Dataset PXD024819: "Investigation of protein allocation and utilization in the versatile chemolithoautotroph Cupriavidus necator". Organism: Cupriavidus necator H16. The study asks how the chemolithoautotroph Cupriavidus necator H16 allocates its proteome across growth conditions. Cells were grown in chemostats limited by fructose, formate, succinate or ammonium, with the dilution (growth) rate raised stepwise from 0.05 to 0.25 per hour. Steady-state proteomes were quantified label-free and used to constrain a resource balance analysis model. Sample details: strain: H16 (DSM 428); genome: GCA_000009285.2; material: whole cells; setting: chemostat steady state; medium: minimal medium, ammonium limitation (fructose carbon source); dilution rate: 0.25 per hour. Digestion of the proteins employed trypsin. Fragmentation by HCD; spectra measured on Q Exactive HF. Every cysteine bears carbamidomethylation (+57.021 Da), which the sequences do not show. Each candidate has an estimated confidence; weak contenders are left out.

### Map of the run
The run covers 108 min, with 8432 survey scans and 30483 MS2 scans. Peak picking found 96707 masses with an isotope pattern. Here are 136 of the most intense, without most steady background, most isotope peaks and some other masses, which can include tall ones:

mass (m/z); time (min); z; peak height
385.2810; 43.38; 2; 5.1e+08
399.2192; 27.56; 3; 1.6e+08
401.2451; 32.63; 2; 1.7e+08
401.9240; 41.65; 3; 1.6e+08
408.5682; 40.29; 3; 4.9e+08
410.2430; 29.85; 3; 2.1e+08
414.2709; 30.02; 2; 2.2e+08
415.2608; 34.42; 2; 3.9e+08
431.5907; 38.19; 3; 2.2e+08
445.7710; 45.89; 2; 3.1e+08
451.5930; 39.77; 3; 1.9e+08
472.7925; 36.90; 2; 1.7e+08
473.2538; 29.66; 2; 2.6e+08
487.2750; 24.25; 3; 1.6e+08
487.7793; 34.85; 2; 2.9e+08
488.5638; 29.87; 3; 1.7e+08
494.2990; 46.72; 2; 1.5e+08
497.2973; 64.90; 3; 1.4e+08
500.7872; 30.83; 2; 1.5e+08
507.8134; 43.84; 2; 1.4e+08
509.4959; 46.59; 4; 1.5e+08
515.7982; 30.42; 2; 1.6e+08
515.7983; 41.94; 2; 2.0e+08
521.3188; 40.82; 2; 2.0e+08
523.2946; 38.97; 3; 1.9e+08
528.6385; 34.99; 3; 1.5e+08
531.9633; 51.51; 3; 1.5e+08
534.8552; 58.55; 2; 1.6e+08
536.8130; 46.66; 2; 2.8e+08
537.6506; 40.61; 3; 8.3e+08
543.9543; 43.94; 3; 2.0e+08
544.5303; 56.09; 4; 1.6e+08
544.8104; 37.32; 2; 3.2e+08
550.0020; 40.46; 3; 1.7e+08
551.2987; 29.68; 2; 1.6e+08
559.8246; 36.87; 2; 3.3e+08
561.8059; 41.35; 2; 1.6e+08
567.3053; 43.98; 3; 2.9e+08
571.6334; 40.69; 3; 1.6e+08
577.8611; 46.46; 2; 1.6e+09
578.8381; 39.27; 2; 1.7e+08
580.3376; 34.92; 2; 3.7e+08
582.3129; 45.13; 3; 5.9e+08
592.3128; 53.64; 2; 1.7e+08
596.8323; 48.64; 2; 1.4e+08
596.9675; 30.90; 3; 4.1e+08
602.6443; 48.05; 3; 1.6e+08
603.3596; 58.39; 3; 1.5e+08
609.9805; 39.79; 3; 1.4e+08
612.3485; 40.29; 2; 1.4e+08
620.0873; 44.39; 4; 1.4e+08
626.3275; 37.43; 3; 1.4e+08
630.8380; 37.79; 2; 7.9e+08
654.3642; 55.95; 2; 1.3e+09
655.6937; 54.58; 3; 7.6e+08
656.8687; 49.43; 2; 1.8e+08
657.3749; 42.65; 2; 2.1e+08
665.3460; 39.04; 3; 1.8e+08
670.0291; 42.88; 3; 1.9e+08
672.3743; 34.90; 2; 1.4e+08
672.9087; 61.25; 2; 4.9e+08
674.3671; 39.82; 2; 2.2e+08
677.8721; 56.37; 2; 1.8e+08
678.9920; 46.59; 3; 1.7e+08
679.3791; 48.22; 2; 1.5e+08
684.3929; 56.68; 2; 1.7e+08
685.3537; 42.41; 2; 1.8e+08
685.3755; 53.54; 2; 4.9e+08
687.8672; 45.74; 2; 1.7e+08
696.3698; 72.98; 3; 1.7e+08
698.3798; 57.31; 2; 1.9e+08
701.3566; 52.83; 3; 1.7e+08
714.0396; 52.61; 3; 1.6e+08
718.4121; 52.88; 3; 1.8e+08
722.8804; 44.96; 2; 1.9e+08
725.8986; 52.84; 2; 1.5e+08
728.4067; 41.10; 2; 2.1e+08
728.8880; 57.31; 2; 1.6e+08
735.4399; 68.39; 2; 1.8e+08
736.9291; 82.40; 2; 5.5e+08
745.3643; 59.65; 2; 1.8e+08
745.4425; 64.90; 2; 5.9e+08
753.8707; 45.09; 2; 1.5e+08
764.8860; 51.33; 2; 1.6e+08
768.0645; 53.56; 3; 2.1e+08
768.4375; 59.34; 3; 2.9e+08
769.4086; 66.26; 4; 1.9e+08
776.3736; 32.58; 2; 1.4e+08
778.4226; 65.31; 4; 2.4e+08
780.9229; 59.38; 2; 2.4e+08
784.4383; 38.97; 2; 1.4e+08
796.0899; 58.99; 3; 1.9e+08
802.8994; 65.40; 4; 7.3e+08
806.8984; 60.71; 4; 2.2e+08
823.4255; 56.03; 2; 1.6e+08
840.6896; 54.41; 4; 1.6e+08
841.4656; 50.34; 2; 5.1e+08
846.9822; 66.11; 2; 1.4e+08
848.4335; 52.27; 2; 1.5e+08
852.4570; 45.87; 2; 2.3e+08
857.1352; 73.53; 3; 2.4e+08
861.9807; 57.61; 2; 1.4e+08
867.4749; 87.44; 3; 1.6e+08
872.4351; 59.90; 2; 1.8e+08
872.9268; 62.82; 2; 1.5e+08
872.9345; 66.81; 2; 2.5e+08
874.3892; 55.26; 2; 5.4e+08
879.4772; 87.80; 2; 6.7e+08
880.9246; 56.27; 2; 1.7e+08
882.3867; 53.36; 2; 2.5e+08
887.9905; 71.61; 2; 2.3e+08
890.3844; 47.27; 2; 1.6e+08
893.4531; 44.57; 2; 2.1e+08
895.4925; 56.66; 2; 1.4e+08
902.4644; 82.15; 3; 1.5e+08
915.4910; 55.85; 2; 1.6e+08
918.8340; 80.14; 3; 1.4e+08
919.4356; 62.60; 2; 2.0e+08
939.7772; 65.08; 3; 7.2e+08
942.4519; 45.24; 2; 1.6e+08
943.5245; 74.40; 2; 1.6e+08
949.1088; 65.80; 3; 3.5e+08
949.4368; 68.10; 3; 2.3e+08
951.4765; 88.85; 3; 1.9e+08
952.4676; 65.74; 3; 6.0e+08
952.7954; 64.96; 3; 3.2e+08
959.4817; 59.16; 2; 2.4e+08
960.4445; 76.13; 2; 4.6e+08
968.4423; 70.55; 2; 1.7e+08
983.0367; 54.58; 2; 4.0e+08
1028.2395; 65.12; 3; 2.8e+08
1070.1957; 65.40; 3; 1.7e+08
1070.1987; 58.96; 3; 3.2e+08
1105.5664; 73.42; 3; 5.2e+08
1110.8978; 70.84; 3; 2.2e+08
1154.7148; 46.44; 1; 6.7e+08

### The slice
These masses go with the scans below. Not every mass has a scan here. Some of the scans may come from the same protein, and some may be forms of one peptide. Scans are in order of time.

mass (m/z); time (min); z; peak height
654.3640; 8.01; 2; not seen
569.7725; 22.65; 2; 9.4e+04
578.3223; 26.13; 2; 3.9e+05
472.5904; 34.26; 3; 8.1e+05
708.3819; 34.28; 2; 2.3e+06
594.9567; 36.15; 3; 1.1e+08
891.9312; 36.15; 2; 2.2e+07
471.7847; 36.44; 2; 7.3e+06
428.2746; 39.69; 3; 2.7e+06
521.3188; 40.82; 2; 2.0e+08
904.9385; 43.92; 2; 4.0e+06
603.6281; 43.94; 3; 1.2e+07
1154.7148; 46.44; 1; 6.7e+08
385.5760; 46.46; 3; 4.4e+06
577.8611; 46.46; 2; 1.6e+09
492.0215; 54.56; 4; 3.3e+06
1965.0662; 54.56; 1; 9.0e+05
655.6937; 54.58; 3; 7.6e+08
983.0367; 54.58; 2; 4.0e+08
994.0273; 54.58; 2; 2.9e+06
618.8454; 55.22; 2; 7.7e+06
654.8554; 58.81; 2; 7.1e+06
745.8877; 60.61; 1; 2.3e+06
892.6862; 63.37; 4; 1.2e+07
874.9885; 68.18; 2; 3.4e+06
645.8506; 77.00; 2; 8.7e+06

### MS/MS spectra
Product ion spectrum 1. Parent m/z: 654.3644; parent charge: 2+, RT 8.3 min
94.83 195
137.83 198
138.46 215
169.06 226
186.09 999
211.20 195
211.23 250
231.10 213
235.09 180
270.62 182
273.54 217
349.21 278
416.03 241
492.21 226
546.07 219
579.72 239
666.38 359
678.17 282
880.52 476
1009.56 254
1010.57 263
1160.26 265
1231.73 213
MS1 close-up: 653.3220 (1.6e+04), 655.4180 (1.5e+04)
Explained peaks:
169.06 b2-NH3
186.09 b2
349.21 y3
666.38 y6
880.52 y8
1009.56 y9
1010.57 y9 M+1
Plausible peptides:
* ANLETLFGLTTK, 0.90

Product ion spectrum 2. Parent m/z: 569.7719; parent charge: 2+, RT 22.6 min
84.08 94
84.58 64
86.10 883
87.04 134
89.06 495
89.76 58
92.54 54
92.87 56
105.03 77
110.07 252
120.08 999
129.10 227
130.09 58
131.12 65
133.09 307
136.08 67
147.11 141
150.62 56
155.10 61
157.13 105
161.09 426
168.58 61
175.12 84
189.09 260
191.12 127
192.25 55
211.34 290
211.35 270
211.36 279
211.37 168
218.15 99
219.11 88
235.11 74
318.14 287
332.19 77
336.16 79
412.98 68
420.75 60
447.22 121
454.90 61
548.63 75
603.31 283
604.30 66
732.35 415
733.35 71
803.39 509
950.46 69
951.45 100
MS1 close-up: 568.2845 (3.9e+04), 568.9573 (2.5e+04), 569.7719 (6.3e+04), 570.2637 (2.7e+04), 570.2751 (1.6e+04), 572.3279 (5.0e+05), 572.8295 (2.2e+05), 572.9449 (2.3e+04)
Explained peaks:
84.08 immonium K-NH3
120.08 immonium F
129.10 y1-H2O
130.09 y1-NH3
147.11 y1
161.09 a2
189.09 b2
191.12 int(FA-CO)
218.15 y2
219.11 int(FA)
235.11 int(SF)
318.14 b3-H2O
332.19 y3
336.16 b3
447.22 y4
603.31 y6
732.35 y7
803.39 y8
950.46 y9
Plausible peptides:
* TSFAEGVDNAK, 0.99

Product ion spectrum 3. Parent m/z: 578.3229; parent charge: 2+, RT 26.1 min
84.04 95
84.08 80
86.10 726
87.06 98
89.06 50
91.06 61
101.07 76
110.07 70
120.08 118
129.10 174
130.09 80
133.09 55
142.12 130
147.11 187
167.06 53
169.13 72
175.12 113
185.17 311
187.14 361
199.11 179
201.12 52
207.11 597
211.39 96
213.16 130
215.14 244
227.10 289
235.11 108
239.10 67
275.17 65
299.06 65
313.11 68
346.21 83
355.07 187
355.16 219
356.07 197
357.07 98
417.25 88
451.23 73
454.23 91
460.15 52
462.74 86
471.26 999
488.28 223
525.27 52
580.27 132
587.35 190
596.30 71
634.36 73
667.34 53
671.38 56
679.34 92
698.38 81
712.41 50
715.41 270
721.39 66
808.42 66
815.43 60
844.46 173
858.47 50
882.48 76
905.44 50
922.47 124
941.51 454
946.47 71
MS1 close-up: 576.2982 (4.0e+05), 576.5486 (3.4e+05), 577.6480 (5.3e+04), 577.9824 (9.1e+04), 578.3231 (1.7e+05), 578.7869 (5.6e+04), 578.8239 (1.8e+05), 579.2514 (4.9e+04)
Explained peaks:
84.04 immonium E-H2O
84.08 immonium K-NH3
86.10 immonium L/I
101.07 immonium Q
129.10 y1-H2O
130.09 y1-NH3
147.11 y1
187.14 a2
199.11 int(TP)
215.14 b2
227.10 int(PE)
275.17 y2
346.21 y3
355.16 int(PEQ)
417.25 y4
454.23 int(PEQV)
462.74 y9-NH3^2+
471.26 y9^2+
488.28 y5
525.27 int(PEQVA)
587.35 y6
596.30 int(PEQVAA)
698.38 y7-NH3
715.41 y7
721.39 b7-H2O
844.46 y8
941.51 y9
Plausible peptides:
* LTPEQVAAAQK, 0.99

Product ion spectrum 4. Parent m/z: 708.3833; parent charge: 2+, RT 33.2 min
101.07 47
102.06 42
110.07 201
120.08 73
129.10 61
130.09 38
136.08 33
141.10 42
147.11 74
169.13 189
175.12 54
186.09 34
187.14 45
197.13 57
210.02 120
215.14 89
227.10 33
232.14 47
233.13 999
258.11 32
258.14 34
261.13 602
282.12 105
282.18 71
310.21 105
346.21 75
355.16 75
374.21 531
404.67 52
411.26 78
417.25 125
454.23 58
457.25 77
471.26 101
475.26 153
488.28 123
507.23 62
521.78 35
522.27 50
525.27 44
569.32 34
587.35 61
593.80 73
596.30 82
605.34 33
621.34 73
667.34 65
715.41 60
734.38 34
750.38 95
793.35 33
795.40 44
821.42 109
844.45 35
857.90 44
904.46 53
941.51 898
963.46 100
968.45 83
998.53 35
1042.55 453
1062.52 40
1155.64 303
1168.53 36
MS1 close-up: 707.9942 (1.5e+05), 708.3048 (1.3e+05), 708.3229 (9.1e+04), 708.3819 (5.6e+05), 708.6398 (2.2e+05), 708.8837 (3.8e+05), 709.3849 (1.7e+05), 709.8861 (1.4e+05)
Against scan 3, this peptide measures about 260.12 Da heavier. Shared peaks include that scan's y3, y4, y5, y6, y7, y8, y9 and y9^2+. Moved by the same mass: scan 3's b2 to 475.26 (b4 here).
Explained peaks:
101.07 immonium Q
102.06 immonium E
129.10 y1-H2O
130.09 y1-NH3
147.11 y1
187.14 int(LT-CO)
197.13 b2-CH4SO
215.14 int(LT)
227.10 int(PE)
233.13 a2
258.11 int(EQ)
258.14 y2-NH3
261.13 b2
310.21 b3-CH4SO
346.21 y3
355.16 int(PEQ)
374.21 b3
411.26 b4-CH4SO
417.25 y4
454.23 int(PEQV)
457.25 b4-H2O
471.26 y9^2+
475.26 b4
488.28 y5
521.78 y10^2+
525.27 int(PEQVA)
569.32 y11-H2O^2+
587.35 y6
596.30 int(PEQVAA)
715.41 y7
844.45 y8
941.51 y9
1042.55 y10
1155.64 y11
Plausible peptides:
* M(+15.99)ILTPEQVAAAQK, 0.99

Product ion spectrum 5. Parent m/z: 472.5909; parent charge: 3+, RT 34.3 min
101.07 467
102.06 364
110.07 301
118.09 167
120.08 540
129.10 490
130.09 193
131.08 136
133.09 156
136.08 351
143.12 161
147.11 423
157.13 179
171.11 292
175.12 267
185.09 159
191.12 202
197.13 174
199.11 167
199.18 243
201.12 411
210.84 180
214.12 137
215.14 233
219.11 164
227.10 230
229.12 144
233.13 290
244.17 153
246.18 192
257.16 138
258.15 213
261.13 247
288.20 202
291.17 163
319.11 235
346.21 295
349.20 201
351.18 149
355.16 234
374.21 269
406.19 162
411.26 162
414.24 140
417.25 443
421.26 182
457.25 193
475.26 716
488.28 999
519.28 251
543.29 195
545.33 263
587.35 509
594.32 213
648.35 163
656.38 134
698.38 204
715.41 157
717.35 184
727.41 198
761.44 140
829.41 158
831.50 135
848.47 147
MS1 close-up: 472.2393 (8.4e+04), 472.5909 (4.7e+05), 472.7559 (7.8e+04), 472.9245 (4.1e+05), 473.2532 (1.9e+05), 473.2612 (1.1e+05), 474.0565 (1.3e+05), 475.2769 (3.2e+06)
The same neutral mass as scan 4, at another charge. Recurring here: scan 4's b3, b4, y1, y3, y4, y5, y6 and y7.
Explained peaks:
101.07 immonium Q
102.06 immonium E
129.10 y1-H2O
130.09 y1-NH3
147.11 y1
197.13 b2-CH4SO
214.12 int(AAA)
233.13 a2
257.16 y2-H2O
258.15 y2-NH3
261.13 b2
346.21 y3
355.16 int(PEQ)
374.21 b3
411.26 b4-CH4SO
417.25 y4
457.25 b4-H2O
475.26 b4
488.28 y5
587.35 y6
698.38 y7-NH3
715.41 y7
829.41 b7
Plausible peptides:
* M(+15.99)ILTPEQVAAAQK, 0.99

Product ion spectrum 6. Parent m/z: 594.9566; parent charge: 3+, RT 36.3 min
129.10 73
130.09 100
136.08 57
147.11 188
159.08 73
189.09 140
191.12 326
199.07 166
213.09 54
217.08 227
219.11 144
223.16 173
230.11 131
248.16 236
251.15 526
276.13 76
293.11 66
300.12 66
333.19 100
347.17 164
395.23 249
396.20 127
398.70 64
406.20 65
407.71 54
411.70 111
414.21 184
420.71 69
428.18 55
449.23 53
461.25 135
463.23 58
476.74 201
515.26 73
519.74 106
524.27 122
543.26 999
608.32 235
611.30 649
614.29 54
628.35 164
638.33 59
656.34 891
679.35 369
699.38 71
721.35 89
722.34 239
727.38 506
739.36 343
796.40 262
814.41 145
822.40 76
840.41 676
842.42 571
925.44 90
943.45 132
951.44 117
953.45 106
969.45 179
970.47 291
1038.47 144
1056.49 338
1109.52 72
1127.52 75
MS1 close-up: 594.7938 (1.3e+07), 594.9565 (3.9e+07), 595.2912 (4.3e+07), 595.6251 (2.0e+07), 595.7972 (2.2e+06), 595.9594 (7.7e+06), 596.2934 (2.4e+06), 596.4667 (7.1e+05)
Explained peaks:
129.10 y1-H2O
130.09 y1-NH3
136.08 immonium Y
147.11 y1
159.08 int(AS)
189.09 int(SE-CO)
199.07 int(SE-H2O)
217.08 int(SE)
223.16 a2
230.11 int(TQ)
248.16 y2
251.15 b2
293.11 int(YE)
395.23 y3
396.20 b3-H2O
398.70 b7-H2O^2+
406.20 int(LYE)
407.71 b7^2+
411.70 y7-H2O^2+
414.21 b3
420.71 y7^2+
463.23 b8-H2O^2+
515.26 a4
519.74 y9-H2O^2+
524.27 y4
543.26 b4
611.30 y5
628.35 a5
638.33 b5-H2O
656.34 b5
699.38 a6
721.35 y6-H2O
722.34 y6-NH3
727.38 b6
739.36 y6
796.40 b7-H2O
814.41 b7
822.40 y7-H2O
840.41 y7
925.44 b8-H2O
943.45 b8
951.44 y8-H2O
969.45 y8
1038.47 y9-H2O
1056.49 y9
1109.52 y10-H2O
1127.52 y10
Plausible peptides:
* HLYEIASETQSEFTK, 0.99

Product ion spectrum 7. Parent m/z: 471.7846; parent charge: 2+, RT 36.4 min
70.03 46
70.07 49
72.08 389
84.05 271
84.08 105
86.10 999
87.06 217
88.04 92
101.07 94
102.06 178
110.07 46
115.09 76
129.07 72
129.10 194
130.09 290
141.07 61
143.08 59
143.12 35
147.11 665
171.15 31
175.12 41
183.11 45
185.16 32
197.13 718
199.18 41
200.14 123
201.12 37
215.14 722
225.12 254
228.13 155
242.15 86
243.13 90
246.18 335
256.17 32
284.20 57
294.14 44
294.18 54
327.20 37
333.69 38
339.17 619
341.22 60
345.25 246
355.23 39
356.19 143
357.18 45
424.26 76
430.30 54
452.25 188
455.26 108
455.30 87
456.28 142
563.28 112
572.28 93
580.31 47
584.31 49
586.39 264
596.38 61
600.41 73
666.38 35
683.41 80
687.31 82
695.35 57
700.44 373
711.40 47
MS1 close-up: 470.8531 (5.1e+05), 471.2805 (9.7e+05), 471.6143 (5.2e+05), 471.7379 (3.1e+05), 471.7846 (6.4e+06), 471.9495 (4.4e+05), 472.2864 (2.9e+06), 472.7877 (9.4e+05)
Explained peaks:
72.08 immonium V
84.05 immonium E-H2O
84.08 immonium K-NH3
86.10 immonium L/I
87.06 immonium N
101.07 immonium Q
102.06 a1
129.10 y1-H2O
130.09 y1-NH3
147.11 y1
200.14 int(LN-CO)
215.14 a2
225.12 b2-H2O
228.13 int(LN)
242.15 int(LQ)
243.13 b2
246.18 y2
327.20 int(QVV)
339.17 b3-H2O
341.22 int(LNL)
345.25 y3
356.19 int(NLQ)
357.18 b3
452.25 b4-H2O
455.26 int(NLQV)
455.30 y4-H2O
456.28 y4-NH3
580.31 b5-H2O
586.39 y5
683.41 y6-NH3
700.44 y6
Plausible peptides:
* ELNLQVVK, 0.99

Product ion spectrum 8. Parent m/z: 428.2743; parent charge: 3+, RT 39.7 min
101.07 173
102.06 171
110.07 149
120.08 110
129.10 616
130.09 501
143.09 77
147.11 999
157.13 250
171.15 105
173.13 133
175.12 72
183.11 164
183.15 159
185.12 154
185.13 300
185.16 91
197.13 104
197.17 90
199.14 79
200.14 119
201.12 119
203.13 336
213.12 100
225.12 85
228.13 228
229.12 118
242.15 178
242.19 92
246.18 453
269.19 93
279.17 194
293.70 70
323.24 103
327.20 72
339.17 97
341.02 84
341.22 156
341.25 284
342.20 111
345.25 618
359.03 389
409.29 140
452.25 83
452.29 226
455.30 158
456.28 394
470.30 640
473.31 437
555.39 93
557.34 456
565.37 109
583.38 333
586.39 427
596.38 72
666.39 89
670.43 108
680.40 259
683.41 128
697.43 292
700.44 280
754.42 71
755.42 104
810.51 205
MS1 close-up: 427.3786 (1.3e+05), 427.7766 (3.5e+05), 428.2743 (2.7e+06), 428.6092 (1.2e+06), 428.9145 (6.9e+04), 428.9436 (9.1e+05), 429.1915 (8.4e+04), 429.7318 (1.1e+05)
Compared with scan 7, this peptide measures about 340.25 Da heavier. The peaks in common include scan 7's y1, y2, y3, y5 and y6. Moved by the same mass: that scan's b2 to 583.38 (b5 here), b3 to 697.43 (b6 here).
Explained peaks:
101.07 immonium Q
102.06 immonium E
129.10 y1-H2O
130.09 y1-NH3
147.11 y1
171.15 int(VV-CO)
173.13 y3^2+
199.14 int(VV)
200.14 int(LN-CO)
201.12 int(VE-CO)
228.13 int(LN)
229.12 int(VE)
242.15 int(LQ)
242.19 b2
246.18 y2
293.70 y5^2+
323.24 b3-H2O
327.20 int(QVV)
341.22 int(LNL)
341.25 b3
342.20 int(LVE)
345.25 y3
452.29 b4-H2O
455.30 y4-H2O
456.28 y4-NH3
470.30 b4
473.31 y4
555.39 a5
565.37 b5-H2O
583.38 b5
586.39 y5
680.40 b6-NH3
683.41 y6-NH3
697.43 b6
700.44 y6
810.51 b7
Plausible peptides:
* KLVELNLQVVK, 0.99

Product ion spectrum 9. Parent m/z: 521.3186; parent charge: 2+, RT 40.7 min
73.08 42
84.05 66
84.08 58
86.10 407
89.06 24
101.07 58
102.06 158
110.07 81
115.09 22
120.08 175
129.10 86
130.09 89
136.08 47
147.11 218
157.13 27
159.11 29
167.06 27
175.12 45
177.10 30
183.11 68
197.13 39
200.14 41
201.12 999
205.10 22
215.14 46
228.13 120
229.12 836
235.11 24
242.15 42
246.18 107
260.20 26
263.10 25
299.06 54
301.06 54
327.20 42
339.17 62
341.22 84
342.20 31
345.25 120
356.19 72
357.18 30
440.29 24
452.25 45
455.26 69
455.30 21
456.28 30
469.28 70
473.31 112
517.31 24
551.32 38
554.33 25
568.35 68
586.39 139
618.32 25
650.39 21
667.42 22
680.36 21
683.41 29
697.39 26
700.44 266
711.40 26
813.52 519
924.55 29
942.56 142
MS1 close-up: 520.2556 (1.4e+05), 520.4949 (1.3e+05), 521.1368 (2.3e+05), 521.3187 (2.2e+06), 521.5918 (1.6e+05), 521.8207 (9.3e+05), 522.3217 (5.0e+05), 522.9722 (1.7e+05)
Relative to scan 7, the neutral mass is about 99.07 Da heavier. The peaks in common include that scan's y1, y2, y3, y5 and y6. Moved by the same mass: scan 7's b2 to 342.20 (b3 here).
Explained peaks:
84.05 immonium E-H2O
84.08 immonium K-NH3
86.10 immonium L/I
101.07 immonium Q
102.06 immonium E
129.10 y1-H2O
130.09 y1-NH3
147.11 y1
200.14 int(LN-CO)
201.12 a2
228.13 int(LN)
229.12 b2
242.15 int(LQ)
246.18 y2
327.20 int(QVV)
339.17 int(ELN-H2O)
341.22 int(LNL)
342.20 b3
345.25 y3
356.19 int(NLQ)
357.18 int(ELN)
440.29 int(LQVV)
455.26 int(NLQV)
455.30 y4-H2O
456.28 y4-NH3
469.28 int(LNLQ)
473.31 y4
551.32 b5-H2O
586.39 y5
680.36 b6-NH3
683.41 y6-NH3
697.39 b6
700.44 y6
813.52 y7
924.55 y8-H2O
942.56 y8
Plausible peptides:
* VELNLQVVK, 0.99

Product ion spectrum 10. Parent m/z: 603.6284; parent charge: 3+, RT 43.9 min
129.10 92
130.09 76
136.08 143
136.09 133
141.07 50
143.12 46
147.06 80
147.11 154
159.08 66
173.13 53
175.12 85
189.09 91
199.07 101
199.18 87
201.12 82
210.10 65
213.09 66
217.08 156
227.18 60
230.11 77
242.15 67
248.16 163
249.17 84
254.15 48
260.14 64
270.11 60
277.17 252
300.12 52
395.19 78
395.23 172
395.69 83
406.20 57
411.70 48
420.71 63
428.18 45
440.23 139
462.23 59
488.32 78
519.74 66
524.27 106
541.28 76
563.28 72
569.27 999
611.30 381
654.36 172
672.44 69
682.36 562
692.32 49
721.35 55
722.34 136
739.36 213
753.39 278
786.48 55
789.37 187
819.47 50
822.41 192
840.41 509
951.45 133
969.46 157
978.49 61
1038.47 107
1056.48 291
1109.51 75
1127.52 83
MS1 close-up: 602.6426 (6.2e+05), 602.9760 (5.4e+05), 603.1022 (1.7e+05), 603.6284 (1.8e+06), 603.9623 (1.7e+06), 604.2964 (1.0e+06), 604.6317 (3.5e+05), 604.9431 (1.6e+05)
Compared with scan 6, this peptide measures about 26.02 Da heavier. Shared peaks include that scan's y1, y2, y3, y4, y5, y6, y9 and y10. Shifted by that mass: that scan's b2 to 277.17, b3 to 440.23, b4 to 569.27, b5 to 682.36, b6 to 753.39.
Explained peaks:
129.10 y1-H2O
130.09 y1-NH3
136.08 immonium Y
136.09 a1
141.07 int(AS-H2O)
147.11 y1
159.08 int(AS)
189.09 int(SE-CO)
199.07 int(SE-H2O)
217.08 int(SE)
230.11 int(TQ)
248.16 y2
249.17 a2
277.17 b2
395.23 y3
406.20 int(LYE)
440.23 b3
519.74 y9-H2O^2+
524.27 y4
541.28 a4
569.27 b4
611.30 y5
654.36 a5
682.36 b5
721.35 y6-H2O
722.34 y6-NH3
739.36 y6
753.39 b6
822.41 b7-H2O
951.45 b8-H2O
1038.47 y9-H2O
1056.48 y9
1109.51 y10-H2O
1127.52 y10
Plausible peptides:
* (+26.02)-HLYEIASETQSEFTK, 0.85

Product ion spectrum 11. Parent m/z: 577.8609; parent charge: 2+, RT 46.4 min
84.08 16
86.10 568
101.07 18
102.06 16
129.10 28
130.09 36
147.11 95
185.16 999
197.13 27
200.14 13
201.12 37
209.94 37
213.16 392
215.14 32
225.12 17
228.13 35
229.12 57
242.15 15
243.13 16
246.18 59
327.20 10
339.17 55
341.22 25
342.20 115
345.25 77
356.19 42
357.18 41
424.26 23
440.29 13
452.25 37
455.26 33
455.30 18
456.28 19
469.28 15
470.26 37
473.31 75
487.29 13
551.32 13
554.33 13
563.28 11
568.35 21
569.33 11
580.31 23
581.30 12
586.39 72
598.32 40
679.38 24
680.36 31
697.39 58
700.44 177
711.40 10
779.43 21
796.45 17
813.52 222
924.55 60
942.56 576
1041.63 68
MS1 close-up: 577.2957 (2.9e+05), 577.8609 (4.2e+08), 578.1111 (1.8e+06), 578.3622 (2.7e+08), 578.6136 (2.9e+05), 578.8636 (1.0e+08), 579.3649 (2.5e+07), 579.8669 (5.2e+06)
Compared with scan 9, the neutral mass is about 113.08 Da heavier. The peaks in common include that scan's y1, y2, y3, y4, y5, y6, y7 and y8. Shifted by that mass: scan 9's b2 to 342.20 (b3 here).
Explained peaks:
84.08 immonium K-NH3
86.10 immonium L/I
101.07 immonium Q
102.06 immonium E
129.10 y1-H2O
130.09 y1-NH3
147.11 y1
185.16 a2
200.14 int(LN-CO)
201.12 int(VE-CO)
213.16 b2
215.14 int(EL-CO)
225.12 int(EL-H2O)
228.13 int(LN)
229.12 int(VE)
242.15 int(LQ)
243.13 int(EL)
246.18 y2
327.20 int(QVV)
339.17 int(ELN-H2O)
341.22 int(LNL)
342.20 b3
345.25 y3
356.19 int(NLQ)
357.18 int(ELN)
440.29 int(LQVV)
455.26 int(NLQV)
455.30 y4-H2O
456.28 y4-NH3
469.28 int(LNLQ)
470.26 int(ELNL)
473.31 y4
551.32 b5-H2O
569.33 b5
586.39 y5
700.44 y6
813.52 y7
924.55 y8-H2O
942.56 y8
1041.63 y9
Plausible peptides:
* LVELNLQVVK, 0.99

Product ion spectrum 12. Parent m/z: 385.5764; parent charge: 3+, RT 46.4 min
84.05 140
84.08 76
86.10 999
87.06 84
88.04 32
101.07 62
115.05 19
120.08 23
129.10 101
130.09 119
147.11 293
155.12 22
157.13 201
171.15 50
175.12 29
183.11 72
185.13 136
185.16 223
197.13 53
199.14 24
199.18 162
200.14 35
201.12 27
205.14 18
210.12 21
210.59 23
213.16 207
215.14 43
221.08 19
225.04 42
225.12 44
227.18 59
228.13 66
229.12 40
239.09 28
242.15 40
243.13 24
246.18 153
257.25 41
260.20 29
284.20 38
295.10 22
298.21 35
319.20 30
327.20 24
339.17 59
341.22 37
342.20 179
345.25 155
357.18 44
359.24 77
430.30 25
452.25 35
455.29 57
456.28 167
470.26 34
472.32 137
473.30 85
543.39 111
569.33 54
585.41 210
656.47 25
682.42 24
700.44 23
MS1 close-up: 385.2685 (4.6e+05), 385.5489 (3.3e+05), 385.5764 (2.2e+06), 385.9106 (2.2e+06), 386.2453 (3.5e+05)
Same neutral mass as scan 11, in a different charge state and at about the same time. Recurring here: scan 11's b2, b3, b5, y1, y2, y3, y4 and y6.
Explained peaks:
84.05 immonium E-H2O
84.08 immonium K-NH3
86.10 immonium L/I
87.06 immonium N
101.07 immonium Q
129.10 y1-H2O
130.09 y1-NH3
147.11 y1
171.15 int(VV-CO)
185.16 a2
199.14 int(VV)
200.14 int(LN-CO)
201.12 int(VE-CO)
213.16 b2
215.14 int(EL-CO)
225.12 int(EL-H2O)
228.13 int(LN)
229.12 int(VE)
242.15 int(LQ)
243.13 int(EL)
246.18 y2
327.20 int(QVV)
339.17 int(ELN-H2O)
341.22 int(LNL)
342.20 b3
345.25 y3
357.18 int(ELN)
456.28 y4-NH3
470.26 int(ELNL)
473.30 y4
569.33 b5
682.42 b6
700.44 y6
Plausible peptides:
* LVELNLQVVK, 0.99
Probable second peptide in the scan: ALLLALR/2 at m/z 385.27, with y1 175.12, b2 185.13, b3 298.21, y3 359.24, y4 472.32, y5 585.41

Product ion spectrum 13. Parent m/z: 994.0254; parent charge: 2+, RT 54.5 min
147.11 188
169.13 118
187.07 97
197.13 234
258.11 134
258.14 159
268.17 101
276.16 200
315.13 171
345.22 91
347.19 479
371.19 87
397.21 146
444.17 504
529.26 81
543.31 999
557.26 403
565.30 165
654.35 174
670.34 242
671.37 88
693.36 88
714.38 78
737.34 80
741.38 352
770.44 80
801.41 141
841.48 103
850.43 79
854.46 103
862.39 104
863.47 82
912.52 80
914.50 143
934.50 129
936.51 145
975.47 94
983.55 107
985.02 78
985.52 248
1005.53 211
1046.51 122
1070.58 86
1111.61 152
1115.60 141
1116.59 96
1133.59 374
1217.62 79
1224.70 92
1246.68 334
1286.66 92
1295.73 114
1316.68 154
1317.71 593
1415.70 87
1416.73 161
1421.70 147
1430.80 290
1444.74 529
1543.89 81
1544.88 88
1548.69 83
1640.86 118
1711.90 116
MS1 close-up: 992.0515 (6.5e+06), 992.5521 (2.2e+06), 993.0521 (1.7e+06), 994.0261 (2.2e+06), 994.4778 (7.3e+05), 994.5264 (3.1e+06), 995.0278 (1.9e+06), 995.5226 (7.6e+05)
Explained peaks: nothing assigned
Plausible peptides: no peptide assigned

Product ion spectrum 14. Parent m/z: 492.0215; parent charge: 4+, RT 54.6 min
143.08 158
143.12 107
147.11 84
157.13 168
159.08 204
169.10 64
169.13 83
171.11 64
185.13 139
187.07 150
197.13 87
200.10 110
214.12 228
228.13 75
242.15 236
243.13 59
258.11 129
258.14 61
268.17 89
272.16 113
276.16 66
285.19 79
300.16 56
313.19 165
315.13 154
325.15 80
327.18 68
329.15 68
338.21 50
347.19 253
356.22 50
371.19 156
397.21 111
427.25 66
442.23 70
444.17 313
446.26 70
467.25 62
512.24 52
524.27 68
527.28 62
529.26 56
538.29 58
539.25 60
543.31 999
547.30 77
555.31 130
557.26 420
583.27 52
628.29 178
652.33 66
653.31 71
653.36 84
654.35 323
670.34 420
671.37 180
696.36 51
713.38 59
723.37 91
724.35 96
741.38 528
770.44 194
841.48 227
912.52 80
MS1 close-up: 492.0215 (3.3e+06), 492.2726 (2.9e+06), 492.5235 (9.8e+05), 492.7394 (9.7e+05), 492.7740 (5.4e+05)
Explained peaks:
143.08 int(AA)
143.12 int(AV-CO)
147.11 y1
157.13 int(LA-CO)
159.08 a2
169.13 int(PV-CO)
171.11 int(AV)
185.13 int(LA)
187.07 b2
197.13 int(PV)
200.10 int(AQ)
214.12 int(AAA)
228.13 int(VQ)
242.15 int(IQ)
243.13 int(EL)
258.11 int(QE)
258.14 y2-H2O
268.17 int(PVA)
272.16 y5^2+
276.16 y2
300.16 int(VAE)
313.19 int(AIQ)
315.13 b3
327.18 y6-H2O^2+
329.15 int(AQE)
338.21 int(ELL-H2O)
347.19 y3
356.22 int(ELL)
371.19 int(QEL)
397.21 int(PVAE)
427.25 int(ELLA)
442.23 int(AQEL)
444.17 b4
446.26 y4
529.26 a5
539.25 b5-H2O
543.31 y5
547.30 y11-H2O^2+
557.26 b5
652.33 b6-H2O
653.31 b6-NH3
653.36 y6-H2O
654.35 y6-NH3
670.34 b6
671.37 y6
713.38 a7
723.37 b7-H2O
724.35 b7-NH3
741.38 b7
770.44 y7
841.48 y8
912.52 y9
Plausible peptides:
* DAQELLAIQAAAVQPVAEK, 0.99

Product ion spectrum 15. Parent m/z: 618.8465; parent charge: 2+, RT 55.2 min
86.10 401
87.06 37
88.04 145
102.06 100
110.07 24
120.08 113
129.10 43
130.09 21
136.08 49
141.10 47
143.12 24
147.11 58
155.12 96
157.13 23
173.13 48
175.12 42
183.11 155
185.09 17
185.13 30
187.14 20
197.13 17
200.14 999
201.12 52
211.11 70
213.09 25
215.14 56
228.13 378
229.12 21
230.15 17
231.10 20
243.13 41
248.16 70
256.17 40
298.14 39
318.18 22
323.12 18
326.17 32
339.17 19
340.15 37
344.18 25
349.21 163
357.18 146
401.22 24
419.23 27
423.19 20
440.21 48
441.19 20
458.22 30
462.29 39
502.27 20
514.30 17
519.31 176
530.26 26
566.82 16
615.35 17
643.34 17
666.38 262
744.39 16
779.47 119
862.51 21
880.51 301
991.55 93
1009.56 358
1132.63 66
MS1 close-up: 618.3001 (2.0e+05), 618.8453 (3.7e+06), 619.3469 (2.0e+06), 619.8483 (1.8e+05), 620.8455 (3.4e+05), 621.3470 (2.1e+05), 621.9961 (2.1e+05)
Against scan 1, the neutral mass is about 71.04 Da lighter. Recurring here: scan 1's y3, y6, y8 and y9.
Explained peaks:
86.10 immonium L/I
87.06 a1
102.06 immonium E
120.08 immonium F
129.10 y1-H2O
130.09 y1-NH3
147.11 y1
187.14 int(TL-CO)
197.13 int(TL-H2O)
200.14 a2
211.11 b2-NH3
213.09 int(ET-H2O)
215.14 int(TL)
228.13 b2
230.15 y2-H2O
231.10 int(ET)
243.13 int(LE)
248.16 y2
318.18 int(LFG)
326.17 int(LET-H2O)
339.17 b3-H2O
340.15 b3-NH3
344.18 int(LET)
349.21 y3
357.18 b3
419.23 int(TLFG)
440.21 b4-H2O
441.19 b4-NH3
458.22 b4
462.29 y4
519.31 y5
666.38 y6
779.47 y7
862.51 y8-H2O
880.51 y8
991.55 y9-H2O
1009.56 y9
Plausible peptides:
* NLETLFGLTTK, 0.99

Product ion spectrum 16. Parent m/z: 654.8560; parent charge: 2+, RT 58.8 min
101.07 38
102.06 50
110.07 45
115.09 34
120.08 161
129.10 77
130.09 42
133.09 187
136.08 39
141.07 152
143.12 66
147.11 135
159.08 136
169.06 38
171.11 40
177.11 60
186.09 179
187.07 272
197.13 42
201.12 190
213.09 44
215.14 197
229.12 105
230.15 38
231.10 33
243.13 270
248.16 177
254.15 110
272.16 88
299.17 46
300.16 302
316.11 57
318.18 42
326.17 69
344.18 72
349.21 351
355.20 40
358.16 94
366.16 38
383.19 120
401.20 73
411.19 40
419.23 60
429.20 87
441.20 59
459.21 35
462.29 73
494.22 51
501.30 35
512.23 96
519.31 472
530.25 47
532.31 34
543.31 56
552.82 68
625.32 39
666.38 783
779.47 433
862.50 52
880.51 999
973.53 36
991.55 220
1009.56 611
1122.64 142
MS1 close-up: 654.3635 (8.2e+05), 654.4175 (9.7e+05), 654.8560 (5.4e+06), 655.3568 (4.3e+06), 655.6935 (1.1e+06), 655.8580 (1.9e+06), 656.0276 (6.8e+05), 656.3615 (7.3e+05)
Relative to scan 1, the neutral mass is about 0.98 Da heavier. Recurring here: that scan's y3, y6, y8 and y9. Shifted by that mass: scan 1's b2 to 187.07.
Explained peaks:
102.06 immonium E
120.08 immonium F
129.10 y1-H2O
130.09 y1-NH3
143.12 int(GL-CO)
147.11 y1
159.08 a2
169.06 b2-H2O
171.11 int(GL)
187.07 b2
197.13 int(TL-H2O)
201.12 int(N(+0.98)L-CO)
213.09 int(ET-H2O)
215.14 int(TL)
229.12 int(N(+0.98)L)
230.15 y2-H2O
231.10 int(ET)
243.13 int(LE)
248.16 y2
272.16 a3
300.16 b3
318.18 int(LFG)
326.17 int(LET-H2O)
344.18 int(LET)
349.21 y3
358.16 int(N(+0.98)LE)
411.19 b4-H2O
419.23 int(TLFG)
429.20 b4
459.21 int(N(+0.98)LET)
462.29 y4
501.30 y5-H2O
512.23 b5-H2O
519.31 y5
552.82 y10-H2O^2+
625.32 b6-H2O
666.38 y6
779.47 y7
862.50 y8-H2O
880.51 y8
991.55 y9-H2O
1009.56 y9
1122.64 y10
Plausible peptides:
* AN(+0.98)LETLFGLTTK, 0.98

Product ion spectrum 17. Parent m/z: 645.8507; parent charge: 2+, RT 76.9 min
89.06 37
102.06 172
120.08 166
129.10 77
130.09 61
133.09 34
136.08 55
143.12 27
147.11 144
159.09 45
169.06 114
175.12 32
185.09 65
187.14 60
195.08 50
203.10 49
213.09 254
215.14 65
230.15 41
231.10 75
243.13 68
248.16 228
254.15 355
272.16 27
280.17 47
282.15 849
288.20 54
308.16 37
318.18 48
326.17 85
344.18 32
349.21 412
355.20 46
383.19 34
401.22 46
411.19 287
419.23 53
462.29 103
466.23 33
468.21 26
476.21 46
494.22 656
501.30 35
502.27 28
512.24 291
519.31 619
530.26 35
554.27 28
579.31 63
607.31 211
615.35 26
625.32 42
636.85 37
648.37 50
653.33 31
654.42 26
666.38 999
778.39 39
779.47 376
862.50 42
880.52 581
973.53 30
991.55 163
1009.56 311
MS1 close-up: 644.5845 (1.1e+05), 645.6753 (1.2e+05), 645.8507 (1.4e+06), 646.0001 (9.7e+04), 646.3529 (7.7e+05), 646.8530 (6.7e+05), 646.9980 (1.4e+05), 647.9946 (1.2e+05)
Compared with scan 1, the neutral mass is about 17.03 Da lighter. Shared peaks include that scan's y3, y6, y8 and y9. Moved by the same mass: scan 1's b2 to 169.06.
Explained peaks:
102.06 immonium E
120.08 immonium F
129.10 y1-H2O
130.09 y1-NH3
147.11 y1
169.06 b2
185.09 int(TT-H2O)
187.14 int(TL-CO)
203.10 int(TT)
213.09 int(ET-H2O)
215.14 int(TL)
230.15 y2-H2O
231.10 int(ET)
243.13 int(LE)
248.16 y2
254.15 a3
272.16 int(GLT)
282.15 b3
318.18 int(LFG)
326.17 int(LET-H2O)
344.18 int(LET)
349.21 y3
383.19 a4
411.19 b4
419.23 int(TLFG)
462.29 y4
494.22 b5-H2O
501.30 y5-H2O
512.24 b5
519.31 y5
607.31 b6-H2O
625.32 b6
636.85 precursor-H2O^2+
648.37 y6-H2O
666.38 y6
779.47 y7
862.50 y8-H2O
880.52 y8
991.55 y9-H2O
1009.56 y9
Plausible peptides:
* AN(-17.03)LETLFGLTTK, 0.70

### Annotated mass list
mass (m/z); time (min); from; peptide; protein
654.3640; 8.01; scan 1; ANLETLFGLTTK; phaP1
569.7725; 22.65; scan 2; TSFAEGVDNAK; phaP1
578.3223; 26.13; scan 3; LTPEQVAAAQK; phaP1
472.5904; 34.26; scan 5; M(+15.99)ILTPEQVAAAQK; phaP1
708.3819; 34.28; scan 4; M(+15.99)ILTPEQVAAAQK; phaP1
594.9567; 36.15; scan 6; HLYEIASETQSEFTK; phaP1
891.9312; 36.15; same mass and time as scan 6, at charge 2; HLYEIASETQSEFTK; phaP1
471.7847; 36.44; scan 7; ELNLQVVK; phaP1
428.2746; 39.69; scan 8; KLVELNLQVVK; phaP1
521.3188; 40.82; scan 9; VELNLQVVK; phaP1
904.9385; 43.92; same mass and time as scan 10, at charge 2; (+26.02)-HLYEIASETQSEFTK; phaP1
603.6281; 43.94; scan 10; (+26.02)-HLYEIASETQSEFTK; phaP1
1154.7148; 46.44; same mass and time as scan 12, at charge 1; LVELNLQVVK; phaP1
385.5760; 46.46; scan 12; LVELNLQVVK; phaP1
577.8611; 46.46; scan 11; LVELNLQVVK; phaP1
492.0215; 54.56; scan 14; DAQELLAIQAAAVQPVAEK; phaP1
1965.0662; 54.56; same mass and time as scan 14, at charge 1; DAQELLAIQAAAVQPVAEK; phaP1
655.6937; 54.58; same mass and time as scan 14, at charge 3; DAQELLAIQAAAVQPVAEK; phaP1
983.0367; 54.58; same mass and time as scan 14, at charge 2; DAQELLAIQAAAVQPVAEK; phaP1
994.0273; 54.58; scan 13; unknown; -
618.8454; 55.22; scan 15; NLETLFGLTTK; phaP1
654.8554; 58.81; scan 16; AN(+0.98)LETLFGLTTK; phaP1
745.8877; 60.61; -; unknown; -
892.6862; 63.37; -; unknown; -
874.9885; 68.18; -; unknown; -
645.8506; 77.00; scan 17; AN(-17.03)LETLFGLTTK (uncertain); phaP1, if the peptide is right

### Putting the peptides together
- Scans 1, 2, 3, 4, 5, 6, 7, 8, 9, 10, 11, 12, 14, 15 and 16: 11 peptides of Phasin (phaP1, Q0KBV4). These scans cover residues 1-25, 32-53, 60-78 and 85-99 of its 192 residues. Scan 17 may belong here too.